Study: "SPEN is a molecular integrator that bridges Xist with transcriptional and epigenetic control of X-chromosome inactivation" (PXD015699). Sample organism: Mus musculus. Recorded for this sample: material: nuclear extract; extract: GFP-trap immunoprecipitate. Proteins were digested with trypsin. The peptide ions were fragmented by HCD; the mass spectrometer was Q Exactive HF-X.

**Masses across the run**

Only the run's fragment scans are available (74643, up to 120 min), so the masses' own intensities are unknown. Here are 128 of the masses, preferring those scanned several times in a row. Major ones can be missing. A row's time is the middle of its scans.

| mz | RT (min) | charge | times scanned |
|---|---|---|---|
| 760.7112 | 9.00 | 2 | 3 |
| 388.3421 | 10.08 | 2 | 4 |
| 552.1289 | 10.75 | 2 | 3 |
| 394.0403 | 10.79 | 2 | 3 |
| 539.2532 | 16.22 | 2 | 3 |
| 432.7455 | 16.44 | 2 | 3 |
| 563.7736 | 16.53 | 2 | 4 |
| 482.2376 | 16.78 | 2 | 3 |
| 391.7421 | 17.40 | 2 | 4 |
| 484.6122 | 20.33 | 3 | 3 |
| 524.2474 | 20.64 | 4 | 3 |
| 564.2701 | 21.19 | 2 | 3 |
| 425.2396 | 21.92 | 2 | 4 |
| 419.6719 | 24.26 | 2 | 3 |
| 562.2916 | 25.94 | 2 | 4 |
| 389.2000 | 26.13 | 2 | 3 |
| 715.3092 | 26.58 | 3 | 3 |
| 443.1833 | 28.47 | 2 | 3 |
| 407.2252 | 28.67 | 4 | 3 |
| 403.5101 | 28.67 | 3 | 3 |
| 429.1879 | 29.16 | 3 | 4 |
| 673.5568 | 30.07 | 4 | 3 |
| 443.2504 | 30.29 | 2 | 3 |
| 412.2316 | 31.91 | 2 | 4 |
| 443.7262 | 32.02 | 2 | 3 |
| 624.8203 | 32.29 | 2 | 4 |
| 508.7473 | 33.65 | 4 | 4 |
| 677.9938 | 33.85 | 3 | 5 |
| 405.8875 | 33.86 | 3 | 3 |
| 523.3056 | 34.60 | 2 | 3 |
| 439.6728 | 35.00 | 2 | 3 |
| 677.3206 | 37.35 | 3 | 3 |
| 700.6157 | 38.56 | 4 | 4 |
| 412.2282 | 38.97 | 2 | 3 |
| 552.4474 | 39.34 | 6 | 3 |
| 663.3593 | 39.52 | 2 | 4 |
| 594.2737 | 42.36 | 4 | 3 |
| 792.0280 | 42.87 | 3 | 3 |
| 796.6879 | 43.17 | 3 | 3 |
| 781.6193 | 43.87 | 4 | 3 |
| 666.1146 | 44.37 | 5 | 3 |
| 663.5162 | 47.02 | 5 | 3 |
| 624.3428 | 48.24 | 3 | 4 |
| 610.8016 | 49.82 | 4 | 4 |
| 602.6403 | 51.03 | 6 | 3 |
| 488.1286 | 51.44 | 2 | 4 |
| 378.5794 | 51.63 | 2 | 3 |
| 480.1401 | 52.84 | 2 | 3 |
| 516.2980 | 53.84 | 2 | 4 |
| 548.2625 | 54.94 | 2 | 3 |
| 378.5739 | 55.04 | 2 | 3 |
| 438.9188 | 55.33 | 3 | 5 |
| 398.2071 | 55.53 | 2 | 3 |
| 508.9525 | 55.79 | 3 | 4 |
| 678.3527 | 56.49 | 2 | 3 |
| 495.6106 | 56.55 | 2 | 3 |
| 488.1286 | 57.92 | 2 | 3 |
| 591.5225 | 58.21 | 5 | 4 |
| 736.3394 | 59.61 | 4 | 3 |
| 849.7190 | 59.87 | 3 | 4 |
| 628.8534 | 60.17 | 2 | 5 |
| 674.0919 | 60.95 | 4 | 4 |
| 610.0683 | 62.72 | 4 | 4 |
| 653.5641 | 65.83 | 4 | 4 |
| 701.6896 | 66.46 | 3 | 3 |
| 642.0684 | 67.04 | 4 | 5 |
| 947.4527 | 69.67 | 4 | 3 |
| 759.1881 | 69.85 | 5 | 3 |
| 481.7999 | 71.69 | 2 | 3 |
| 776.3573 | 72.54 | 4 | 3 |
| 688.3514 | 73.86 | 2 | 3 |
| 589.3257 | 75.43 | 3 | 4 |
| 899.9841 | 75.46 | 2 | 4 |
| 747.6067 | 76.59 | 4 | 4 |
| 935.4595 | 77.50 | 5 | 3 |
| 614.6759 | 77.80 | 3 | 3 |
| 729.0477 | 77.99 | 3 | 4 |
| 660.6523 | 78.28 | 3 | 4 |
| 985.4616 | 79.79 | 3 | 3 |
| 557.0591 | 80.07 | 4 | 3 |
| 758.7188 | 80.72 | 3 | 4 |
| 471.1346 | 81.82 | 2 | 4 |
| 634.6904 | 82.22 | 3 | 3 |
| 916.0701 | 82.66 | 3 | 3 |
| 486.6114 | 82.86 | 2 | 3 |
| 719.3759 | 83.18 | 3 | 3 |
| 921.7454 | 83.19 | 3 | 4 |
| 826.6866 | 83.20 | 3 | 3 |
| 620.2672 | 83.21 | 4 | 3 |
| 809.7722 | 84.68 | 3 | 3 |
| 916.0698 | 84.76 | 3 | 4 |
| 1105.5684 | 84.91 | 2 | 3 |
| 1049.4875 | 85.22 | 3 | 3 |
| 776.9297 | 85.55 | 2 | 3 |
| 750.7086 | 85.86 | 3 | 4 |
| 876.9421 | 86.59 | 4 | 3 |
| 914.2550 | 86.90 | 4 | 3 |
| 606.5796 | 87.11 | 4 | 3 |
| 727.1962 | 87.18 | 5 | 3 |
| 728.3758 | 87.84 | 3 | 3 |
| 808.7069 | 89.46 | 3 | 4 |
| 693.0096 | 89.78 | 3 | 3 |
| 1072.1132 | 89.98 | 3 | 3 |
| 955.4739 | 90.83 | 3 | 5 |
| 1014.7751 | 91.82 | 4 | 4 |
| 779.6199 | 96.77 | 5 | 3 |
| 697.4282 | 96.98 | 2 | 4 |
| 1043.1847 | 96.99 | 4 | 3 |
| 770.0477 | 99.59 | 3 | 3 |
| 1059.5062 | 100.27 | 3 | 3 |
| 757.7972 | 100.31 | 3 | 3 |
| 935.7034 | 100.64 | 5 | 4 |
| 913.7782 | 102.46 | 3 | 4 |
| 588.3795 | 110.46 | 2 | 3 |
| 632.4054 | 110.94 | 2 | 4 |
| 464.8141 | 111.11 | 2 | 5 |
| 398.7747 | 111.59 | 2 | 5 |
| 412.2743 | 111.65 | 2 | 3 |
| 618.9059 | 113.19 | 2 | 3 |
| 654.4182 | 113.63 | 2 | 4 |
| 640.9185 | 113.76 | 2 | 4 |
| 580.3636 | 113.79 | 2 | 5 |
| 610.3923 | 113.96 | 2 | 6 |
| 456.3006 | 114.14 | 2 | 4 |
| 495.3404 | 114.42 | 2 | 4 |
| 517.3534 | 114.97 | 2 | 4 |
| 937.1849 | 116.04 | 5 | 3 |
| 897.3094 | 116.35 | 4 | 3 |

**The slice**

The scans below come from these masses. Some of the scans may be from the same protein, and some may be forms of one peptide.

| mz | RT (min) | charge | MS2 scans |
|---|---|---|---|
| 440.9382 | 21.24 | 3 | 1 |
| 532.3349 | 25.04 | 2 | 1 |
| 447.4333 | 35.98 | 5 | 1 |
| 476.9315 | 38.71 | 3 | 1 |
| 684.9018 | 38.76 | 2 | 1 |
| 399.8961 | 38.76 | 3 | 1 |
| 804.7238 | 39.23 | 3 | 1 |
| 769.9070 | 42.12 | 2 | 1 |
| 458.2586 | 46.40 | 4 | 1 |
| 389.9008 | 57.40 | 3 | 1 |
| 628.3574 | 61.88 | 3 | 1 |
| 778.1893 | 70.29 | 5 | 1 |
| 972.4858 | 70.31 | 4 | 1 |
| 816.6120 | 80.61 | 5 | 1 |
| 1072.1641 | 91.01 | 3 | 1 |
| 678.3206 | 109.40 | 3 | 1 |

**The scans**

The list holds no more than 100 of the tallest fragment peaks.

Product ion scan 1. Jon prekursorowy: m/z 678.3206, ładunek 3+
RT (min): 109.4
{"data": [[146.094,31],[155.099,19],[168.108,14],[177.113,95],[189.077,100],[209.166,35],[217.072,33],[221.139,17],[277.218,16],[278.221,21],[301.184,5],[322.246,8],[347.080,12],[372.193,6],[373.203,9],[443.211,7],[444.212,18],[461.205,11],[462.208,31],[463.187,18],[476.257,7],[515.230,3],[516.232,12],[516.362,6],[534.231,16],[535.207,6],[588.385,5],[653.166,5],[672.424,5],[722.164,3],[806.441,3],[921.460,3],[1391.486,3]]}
Interpretation: no confident match

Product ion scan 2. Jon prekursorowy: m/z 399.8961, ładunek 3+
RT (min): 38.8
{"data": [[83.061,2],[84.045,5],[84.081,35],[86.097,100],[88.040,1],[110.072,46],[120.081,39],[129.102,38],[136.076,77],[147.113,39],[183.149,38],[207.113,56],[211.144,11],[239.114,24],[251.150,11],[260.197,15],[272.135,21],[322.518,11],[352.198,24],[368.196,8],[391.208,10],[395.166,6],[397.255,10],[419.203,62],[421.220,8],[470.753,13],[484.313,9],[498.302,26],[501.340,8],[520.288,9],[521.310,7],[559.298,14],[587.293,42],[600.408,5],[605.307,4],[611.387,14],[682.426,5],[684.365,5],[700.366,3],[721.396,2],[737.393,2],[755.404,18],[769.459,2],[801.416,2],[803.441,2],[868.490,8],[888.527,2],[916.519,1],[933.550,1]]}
Interpretation: DRFPAITHLK
Conf.: 0.99
Alternatives: none
Ion assignments: {"147.113": "y1", "260.197": "y2", "397.255": "y3", "498.302": "y4", "611.387": "y5", "682.426": "y6", "272.135": "b2", "419.203": "b3", "587.293": "b5", "129.102": "y1-H2O", "88.040": "a1", "391.208": "a3", "559.298": "a5", "239.114": "int(TH)", "251.150": "int(HL)", "352.198": "int(ITH)", "520.288": "int(PAITH)", "84.081": "immonium K-NH3", "86.097": "immonium L/I", "110.072": "immonium H", "120.081": "immonium F"}

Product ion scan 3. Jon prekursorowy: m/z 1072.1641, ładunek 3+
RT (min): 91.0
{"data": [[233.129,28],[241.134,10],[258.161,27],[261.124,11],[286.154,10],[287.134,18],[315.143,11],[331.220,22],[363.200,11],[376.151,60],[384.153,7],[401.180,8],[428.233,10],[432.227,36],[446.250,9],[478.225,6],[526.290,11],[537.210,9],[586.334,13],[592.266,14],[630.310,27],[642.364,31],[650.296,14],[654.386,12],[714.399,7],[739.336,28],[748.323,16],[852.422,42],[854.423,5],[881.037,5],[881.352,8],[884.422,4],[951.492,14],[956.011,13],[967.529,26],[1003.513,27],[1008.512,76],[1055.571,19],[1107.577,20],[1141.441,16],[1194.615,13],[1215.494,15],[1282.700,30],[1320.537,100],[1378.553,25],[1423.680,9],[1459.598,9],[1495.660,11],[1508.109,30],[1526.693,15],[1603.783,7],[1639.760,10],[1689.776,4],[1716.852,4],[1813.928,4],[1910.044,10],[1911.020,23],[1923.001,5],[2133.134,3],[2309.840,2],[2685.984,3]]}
Interpretation: WVDYSDKYGLGYQLCDNSVGVLFNDSTR
Conf.: 0.99
Alternatives: none
Ion assignments: {"363.200": "y3", "478.225": "y4", "592.266": "y5", "739.336": "y6", "852.422": "y7", "951.492": "y8", "1008.512": "y9", "1107.577": "y10", "1194.615": "y11", "1423.680": "y13", "1526.693": "y14", "1639.760": "y15", "884.422": "y16^2", "286.154": "b2", "401.180": "b3", "258.161": "a2"}
Another precursor seems to contribute: TGQFCLPVSLEKPPQAYSVLSPEVPLPGMK, charge 3, m/z 1071.56; its peaks: b3 287.134, y4 432.227, b5 537.210, y6 642.364, b6 650.296, y9 967.529

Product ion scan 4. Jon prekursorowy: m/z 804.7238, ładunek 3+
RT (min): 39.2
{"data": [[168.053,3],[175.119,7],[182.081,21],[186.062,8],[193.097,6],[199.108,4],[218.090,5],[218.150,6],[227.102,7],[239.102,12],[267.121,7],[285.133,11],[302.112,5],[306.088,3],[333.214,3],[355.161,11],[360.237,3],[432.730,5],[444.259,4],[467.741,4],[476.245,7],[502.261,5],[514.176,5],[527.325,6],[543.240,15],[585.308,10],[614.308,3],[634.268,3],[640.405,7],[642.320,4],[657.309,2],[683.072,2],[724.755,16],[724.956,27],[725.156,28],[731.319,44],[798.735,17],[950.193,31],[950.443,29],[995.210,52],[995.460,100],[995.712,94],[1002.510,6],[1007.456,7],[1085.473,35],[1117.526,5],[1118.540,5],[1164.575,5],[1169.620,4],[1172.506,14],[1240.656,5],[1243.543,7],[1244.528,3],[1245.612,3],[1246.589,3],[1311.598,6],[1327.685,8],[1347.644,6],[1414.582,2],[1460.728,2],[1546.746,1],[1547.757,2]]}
Interpretation: KEGVILTNENAASPEQPGDEDAK
Conf.: 0.90
Alternatives: none
Ion assignments: {"218.150": "y2", "634.268": "y6", "731.319": "y7", "1085.473": "y10", "543.240": "y10^2", "1172.506": "y11", "1243.543": "y12", "640.405": "b6", "1169.620": "b11", "585.308": "b11^2", "1240.656": "b12", "1327.685": "b13", "199.108": "b4-NH3^2", "355.161": "int(PEQ)", "514.176": "int(PGDED)"}

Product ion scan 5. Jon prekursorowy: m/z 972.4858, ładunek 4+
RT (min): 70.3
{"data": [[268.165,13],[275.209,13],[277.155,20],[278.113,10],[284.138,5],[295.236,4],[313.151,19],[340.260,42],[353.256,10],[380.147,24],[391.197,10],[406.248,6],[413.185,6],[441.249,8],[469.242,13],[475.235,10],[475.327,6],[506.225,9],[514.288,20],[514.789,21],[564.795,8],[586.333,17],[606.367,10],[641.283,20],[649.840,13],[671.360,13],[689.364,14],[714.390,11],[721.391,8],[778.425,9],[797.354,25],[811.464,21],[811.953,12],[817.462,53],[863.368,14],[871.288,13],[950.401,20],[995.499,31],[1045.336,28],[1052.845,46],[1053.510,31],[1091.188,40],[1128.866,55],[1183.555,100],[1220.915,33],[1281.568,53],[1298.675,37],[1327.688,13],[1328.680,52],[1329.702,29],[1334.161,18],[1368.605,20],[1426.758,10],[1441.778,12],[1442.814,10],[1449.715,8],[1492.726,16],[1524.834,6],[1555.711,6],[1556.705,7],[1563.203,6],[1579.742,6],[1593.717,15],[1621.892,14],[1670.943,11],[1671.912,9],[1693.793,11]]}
Interpretation: LILYNDGDSLQYIERDGTESYLTVSSHPNSLMKK
Conf.: 0.90
Alternatives: none
Ion assignments: {"275.209": "y2", "406.248": "y3", "606.367": "y5", "817.462": "y7", "564.795": "y10^2", "1328.680": "y12", "1441.778": "y13", "721.391": "y13^2", "1128.866": "y30^3", "1220.915": "y32^3", "340.260": "b3", "469.242": "y8-NH3^2", "714.390": "b6-H2O", "380.147": "int(ESY)", "391.197": "int(LYN)", "506.225": "int(LYND)"}

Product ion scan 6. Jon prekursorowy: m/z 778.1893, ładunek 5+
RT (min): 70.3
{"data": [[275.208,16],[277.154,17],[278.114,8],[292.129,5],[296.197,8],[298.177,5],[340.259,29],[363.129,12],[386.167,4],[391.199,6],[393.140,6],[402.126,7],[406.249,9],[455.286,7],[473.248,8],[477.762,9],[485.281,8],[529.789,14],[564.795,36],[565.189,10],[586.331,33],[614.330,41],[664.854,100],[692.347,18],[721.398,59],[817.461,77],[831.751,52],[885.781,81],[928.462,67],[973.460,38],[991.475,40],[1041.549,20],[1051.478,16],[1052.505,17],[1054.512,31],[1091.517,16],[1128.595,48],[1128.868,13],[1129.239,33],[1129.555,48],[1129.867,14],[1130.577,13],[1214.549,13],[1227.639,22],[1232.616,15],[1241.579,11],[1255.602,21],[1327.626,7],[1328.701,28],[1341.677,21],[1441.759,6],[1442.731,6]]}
Same neutral mass as scan 5, in a different charge state and at about the same time. Recurring here: that scan's b3, y2, y3, y7, y10^2, y12, y13^2 and y30^3.
Interpretation: LILYNDGDSLQYIERDGTESYLTVSSHPNSLMKK
Conf.: 0.90
Alternatives: none
Ion assignments: {"275.208": "y2", "406.249": "y3", "817.461": "y7", "477.762": "y8^2", "1041.549": "y9", "1128.595": "y10", "564.795": "y10^2", "1227.639": "y11", "614.330": "y11^2", "1328.701": "y12", "664.854": "y12^2", "721.398": "y13^2", "885.781": "y23^3", "928.462": "y24^3", "1052.505": "y28^3", "1128.868": "y30^3", "340.259": "b3", "991.475": "b9", "1232.616": "b11", "973.460": "b9-H2O", "277.154": "int(LY)", "278.114": "int(YN)", "292.129": "int(QY)", "391.199": "int(LYN)", "393.140": "int(YND)", "402.126": "int(NDGD)"}

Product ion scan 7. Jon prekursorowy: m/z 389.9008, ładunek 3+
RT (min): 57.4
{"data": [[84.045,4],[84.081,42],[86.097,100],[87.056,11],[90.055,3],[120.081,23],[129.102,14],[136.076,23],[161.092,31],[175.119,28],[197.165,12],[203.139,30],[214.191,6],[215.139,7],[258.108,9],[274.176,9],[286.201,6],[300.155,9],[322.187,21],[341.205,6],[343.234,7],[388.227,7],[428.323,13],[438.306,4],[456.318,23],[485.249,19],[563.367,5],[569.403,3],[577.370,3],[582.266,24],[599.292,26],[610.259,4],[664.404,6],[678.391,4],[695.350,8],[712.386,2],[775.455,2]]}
Interpretation: KITLLNYFR
Conf.: 0.99
Alternatives: none
Ion assignments: {"175.119": "y1", "322.187": "y2", "485.249": "y3", "599.292": "y4", "343.234": "b3", "456.318": "b4", "569.403": "b5", "582.266": "y4-NH3", "695.350": "y5-NH3", "438.306": "b4-H2O", "214.191": "a2", "428.323": "a4", "215.139": "int(IT)", "84.081": "immonium K-NH3", "86.097": "immonium L/I", "87.056": "immonium N", "120.081": "immonium F", "136.076": "immonium Y"}

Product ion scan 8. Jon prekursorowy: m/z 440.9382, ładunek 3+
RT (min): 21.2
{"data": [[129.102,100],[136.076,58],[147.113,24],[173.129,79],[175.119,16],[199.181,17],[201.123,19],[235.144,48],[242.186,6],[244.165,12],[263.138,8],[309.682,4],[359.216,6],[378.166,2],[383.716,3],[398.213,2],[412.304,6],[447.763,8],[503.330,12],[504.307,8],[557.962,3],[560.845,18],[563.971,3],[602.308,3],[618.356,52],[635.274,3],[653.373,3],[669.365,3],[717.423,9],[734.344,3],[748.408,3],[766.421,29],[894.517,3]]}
Interpretation: SLLLKPHQKEK
Conf.: 0.99
Alternatives: none
Ion assignments: {"147.113": "y1", "669.365": "y5", "766.421": "y6", "383.716": "y6^2", "894.517": "y7", "447.763": "y7^2", "504.307": "y8^2", "560.845": "y9^2", "201.123": "b2", "129.102": "y1-H2O", "748.408": "y6-H2O", "173.129": "a2"}

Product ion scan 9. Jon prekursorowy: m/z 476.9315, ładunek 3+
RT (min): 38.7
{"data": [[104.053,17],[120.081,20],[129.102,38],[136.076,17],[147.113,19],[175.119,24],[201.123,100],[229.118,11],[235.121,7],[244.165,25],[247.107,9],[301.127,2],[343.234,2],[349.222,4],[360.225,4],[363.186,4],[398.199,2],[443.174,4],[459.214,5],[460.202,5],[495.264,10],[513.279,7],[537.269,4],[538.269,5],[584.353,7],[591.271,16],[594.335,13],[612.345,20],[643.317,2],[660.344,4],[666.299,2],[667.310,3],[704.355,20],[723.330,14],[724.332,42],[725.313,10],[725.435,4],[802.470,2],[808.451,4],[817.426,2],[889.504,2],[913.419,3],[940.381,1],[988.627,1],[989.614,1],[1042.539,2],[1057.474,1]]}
Interpretation: ELRNVLLNNSEK
Conf.: 0.99
Alternatives: none
Ion assignments: {"147.113": "y1", "363.186": "y3", "591.271": "y5", "704.355": "y6", "513.279": "b4", "612.345": "b5", "725.435": "b6", "129.102": "y1-H2O", "459.214": "y4-H2O", "460.202": "y4-NH3", "495.264": "b4-H2O", "594.335": "b5-H2O", "584.353": "a5"}

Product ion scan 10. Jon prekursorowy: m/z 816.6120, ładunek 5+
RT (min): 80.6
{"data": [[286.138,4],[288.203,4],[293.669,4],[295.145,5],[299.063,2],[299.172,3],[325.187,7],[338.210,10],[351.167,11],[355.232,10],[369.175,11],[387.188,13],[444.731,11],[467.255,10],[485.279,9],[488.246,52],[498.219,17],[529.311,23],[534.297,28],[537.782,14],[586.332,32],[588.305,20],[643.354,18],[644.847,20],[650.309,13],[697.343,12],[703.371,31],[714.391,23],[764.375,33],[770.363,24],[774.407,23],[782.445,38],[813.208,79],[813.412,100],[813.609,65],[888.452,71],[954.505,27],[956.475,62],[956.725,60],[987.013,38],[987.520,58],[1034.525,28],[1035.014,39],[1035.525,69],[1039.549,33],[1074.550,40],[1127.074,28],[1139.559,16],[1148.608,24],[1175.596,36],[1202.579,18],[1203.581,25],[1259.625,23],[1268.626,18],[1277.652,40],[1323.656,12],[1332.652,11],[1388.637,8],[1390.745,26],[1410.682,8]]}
Interpretation: EKEEPVVRETNEAIECHLSDLLQQLTSVNASKPSER
Conf.: 0.90
Alternatives: none
Ion assignments: {"488.246": "y4", "703.371": "y6", "774.407": "y7", "888.452": "y8", "444.731": "y8^2", "987.520": "y9", "1074.550": "y10", "537.782": "y10^2", "1175.596": "y11", "588.305": "y11^2", "644.847": "y12^2", "987.013": "y18^2", "387.188": "b3", "770.363": "b20^3", "369.175": "b3-H2O", "498.219": "b4-H2O", "1202.579": "b21-H2O^2", "1259.625": "b22-NH3^2", "1323.656": "b23-NH3^2", "813.208": "prec-NH3^5", "355.232": "int(LLQ)", "813.412": "prec-NH3^5 iso1", "813.609": "prec-NH3^5 iso2"}

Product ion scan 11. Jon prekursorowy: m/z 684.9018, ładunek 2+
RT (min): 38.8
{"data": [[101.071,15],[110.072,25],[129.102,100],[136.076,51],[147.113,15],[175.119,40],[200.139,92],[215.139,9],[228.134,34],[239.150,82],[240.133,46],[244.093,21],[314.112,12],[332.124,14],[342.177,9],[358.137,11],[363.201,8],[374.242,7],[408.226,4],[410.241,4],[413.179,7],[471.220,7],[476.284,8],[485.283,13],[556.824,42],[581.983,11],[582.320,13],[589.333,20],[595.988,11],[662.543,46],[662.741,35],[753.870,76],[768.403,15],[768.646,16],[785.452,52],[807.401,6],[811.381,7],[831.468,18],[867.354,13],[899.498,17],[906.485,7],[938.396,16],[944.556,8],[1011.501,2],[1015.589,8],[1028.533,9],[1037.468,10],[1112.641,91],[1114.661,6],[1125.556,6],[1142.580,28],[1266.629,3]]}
Interpretation: QKPALQQVLSTR
Conf.: 0.99
Alternatives: none
Ion assignments: {"175.119": "y1", "363.201": "y3", "476.284": "y4", "831.468": "y7", "944.556": "y8", "1015.589": "y9", "1112.641": "y10", "556.824": "y10^2", "239.150": "b2-H2O", "240.133": "b2-NH3", "408.226": "b4-NH3", "589.333": "b11-NH3^2", "101.071": "a1", "410.241": "int(PALQ)"}
Another precursor seems to contribute: NINENPVSQNLK, charge 2, m/z 685.36; its peaks: y1 147.113, b2 228.134, b3 342.177, y3 374.242, b4 471.220, y7 785.452, y8 899.498, y9 1028.533, y10 1142.580

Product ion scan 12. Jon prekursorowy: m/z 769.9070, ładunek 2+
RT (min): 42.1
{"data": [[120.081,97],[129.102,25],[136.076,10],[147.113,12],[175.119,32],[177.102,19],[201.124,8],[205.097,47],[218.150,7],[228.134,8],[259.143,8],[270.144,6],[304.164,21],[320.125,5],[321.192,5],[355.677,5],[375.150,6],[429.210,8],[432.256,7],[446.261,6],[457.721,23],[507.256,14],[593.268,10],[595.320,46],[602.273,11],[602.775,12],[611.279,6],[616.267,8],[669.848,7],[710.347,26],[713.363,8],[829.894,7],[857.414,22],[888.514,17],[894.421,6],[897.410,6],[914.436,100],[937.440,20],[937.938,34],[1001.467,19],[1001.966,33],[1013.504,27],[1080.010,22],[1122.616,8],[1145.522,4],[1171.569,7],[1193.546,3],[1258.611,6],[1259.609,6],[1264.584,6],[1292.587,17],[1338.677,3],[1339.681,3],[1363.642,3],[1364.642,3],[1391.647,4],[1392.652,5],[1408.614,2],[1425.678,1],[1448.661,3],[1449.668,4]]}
Interpretation: LSSEAYSQVKDLAK
Conf.: 0.90
Alternatives: none
Ion assignments: {"147.113": "y1", "218.150": "y2", "446.261": "y4", "888.514": "y8", "1122.616": "y10", "669.848": "y12^2", "713.363": "y13^2", "201.124": "b2", "129.102": "y1-H2O", "270.144": "b3-H2O", "136.076": "immonium Y"}
Another precursor seems to contribute: FGVQSERQDSSAVGFDYKER, charge 3, m/z 769.03; its peaks: y1 175.119, b2 205.097, b3 304.164, y3 432.256, y4 595.320, y5 710.347, y6 857.414, y7 914.436, y8 1013.504, y10 1171.569, y11 1258.611, b12 1292.587, b13 1391.647

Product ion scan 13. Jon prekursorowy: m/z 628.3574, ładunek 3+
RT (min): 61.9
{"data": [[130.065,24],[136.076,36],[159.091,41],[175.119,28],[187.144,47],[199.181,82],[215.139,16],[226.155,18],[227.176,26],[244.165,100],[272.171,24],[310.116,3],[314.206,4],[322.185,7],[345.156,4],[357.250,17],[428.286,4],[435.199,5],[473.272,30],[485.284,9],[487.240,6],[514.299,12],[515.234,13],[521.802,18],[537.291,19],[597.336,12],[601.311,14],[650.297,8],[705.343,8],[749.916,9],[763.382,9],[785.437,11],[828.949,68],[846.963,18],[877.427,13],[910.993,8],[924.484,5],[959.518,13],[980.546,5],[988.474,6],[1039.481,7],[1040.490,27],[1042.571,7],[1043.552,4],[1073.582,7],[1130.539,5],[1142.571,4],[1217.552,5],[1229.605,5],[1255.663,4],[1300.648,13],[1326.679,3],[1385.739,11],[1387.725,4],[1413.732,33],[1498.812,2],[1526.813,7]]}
Interpretation: ILSATNDLDRVSAVALPK
Conf.: 0.90
Alternatives: none
Ion assignments: {"244.165": "y2", "357.250": "y3", "428.286": "y4", "1498.812": "y14", "749.916": "y14^2", "785.437": "y15^2", "828.949": "y16^2", "227.176": "b2", "314.206": "b3", "1526.813": "b15", "226.155": "y2-H2O", "199.181": "a2"}

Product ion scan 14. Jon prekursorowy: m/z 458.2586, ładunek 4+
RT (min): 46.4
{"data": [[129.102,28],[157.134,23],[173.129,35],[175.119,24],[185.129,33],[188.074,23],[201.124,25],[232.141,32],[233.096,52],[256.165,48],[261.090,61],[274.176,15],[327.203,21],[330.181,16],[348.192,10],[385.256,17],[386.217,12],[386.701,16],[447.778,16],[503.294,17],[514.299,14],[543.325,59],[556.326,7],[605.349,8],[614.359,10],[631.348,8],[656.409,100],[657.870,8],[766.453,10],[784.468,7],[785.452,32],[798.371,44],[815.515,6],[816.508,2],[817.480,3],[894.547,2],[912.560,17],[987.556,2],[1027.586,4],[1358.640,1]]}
Interpretation: FSIAPSSLDPSSRKPLK
Conf.: 0.90
Alternatives: none
Ion assignments: {"815.515": "y7", "912.560": "y8", "1027.586": "y9", "514.299": "y9^2", "614.359": "y11^2", "657.870": "y12^2", "348.192": "b3", "129.102": "y1-H2O", "894.547": "y8-H2O", "447.778": "y8-H2O^2", "605.349": "y11-H2O^2", "330.181": "b3-H2O"}
Another precursor seems to contribute: MELGTPLR, charge 2, m/z 458.75; its peaks: y1 175.119, b2 261.090, y3 385.256, y5 543.325, y6 656.409, y7 785.452

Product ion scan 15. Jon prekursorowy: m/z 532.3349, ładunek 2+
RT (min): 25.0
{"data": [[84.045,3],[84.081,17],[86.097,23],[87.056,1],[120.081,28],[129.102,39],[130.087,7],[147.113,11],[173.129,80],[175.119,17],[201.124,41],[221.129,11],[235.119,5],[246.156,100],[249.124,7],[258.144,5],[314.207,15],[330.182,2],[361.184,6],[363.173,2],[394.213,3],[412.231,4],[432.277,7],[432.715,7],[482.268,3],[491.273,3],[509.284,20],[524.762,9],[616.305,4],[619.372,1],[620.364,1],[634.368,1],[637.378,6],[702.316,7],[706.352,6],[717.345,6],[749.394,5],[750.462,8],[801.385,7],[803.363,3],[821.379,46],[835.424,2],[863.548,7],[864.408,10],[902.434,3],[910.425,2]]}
Compared with scan 8, the neutral mass is about 257.14 Da lighter. Recurring here: scan 8's b2 and y1. Shifted by that mass, divided by the ion's charge: scan 8's y5 to 412.231 (y3 here), y6 to 509.284 (y4 here), y7 to 637.378 (y5 here), y9^2 to 432.277 (y7^2 here).
Interpretation: SLLLKPHQK
Conf.: 0.99
Alternatives: none
Ion assignments: {"147.113": "y1", "412.231": "y3", "509.284": "y4", "637.378": "y5", "750.462": "y6", "863.548": "y7", "432.277": "y7^2", "201.124": "b2", "314.207": "b3", "129.102": "y1-H2O", "130.087": "y1-NH3", "258.144": "y2-NH3", "491.273": "y4-H2O", "173.129": "a2", "84.045": "immonium Q-NH3", "84.081": "immonium K-NH3", "86.097": "immonium L/I"}

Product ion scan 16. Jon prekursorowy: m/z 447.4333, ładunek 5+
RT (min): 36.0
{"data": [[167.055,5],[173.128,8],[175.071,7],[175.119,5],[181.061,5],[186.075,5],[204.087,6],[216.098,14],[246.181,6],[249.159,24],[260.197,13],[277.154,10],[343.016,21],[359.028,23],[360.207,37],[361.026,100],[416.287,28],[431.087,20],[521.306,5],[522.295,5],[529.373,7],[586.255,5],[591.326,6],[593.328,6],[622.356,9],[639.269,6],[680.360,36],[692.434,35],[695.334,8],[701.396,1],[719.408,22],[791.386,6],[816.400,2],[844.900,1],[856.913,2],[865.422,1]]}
Interpretation: not identified

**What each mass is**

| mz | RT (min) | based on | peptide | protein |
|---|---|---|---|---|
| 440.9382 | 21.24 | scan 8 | SLLLKPHQKEK | Plk1 |
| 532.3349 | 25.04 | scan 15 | SLLLKPHQK | Plk1 |
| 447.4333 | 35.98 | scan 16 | unlabelled | - |
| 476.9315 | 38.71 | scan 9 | ELRNVLLNNSEK | Nsun2 |
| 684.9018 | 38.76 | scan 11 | QKPALQQVLSTR | Med16 |
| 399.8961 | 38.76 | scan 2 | DRFPAITHLK | Med16 |
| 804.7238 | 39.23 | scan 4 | KEGVILTNENAASPEQPGDEDAK | Nsun2 |
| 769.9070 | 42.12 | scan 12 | LSSEAYSQVKDLAK | Nsun2 |
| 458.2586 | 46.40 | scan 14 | FSIAPSSLDPSSRKPLK | Plk1 |
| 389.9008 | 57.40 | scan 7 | KITLLNYFR | Plk1 |
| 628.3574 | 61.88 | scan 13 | ILSATNDLDRVSAVALPK | Med16 |
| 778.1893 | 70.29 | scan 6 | LILYNDGDSLQYIERDGTESYLTVSSHPNSLMKK | Plk1 |
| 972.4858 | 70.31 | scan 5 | LILYNDGDSLQYIERDGTESYLTVSSHPNSLMKK | Plk1 |
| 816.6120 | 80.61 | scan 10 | EKEEPVVRETNEAIECHLSDLLQQLTSVNASKPSER | Plk1 |
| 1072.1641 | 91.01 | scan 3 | WVDYSDKYGLGYQLCDNSVGVLFNDSTR | Plk1 |
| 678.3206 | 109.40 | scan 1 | unlabelled | - |

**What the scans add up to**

- Scans 2, 11 and 13: 3 peptides of Mediator of RNA polymerase II transcription subunit 16 (Med16, Q6PGF3). These scans cover residues 263-272, 329-346 and 501-512 of its 828 residues.
- Scans 3, 5, 6, 7, 8, 10, 14 and 15: 7 peptides of Serine/threonine-protein kinase PLK1 (Plk1, Q07832). These scans cover residues 87-97, 325-341, 357-392 and 414-483 of its 603 residues.
- Scans 4, 9 and 12: 3 peptides of RNA cytosine C(5)-methyltransferase NSUN2 (Nsun2, Q1HFZ0). These scans cover residues 565-576, 640-653 and 711-733 of its 757 residues.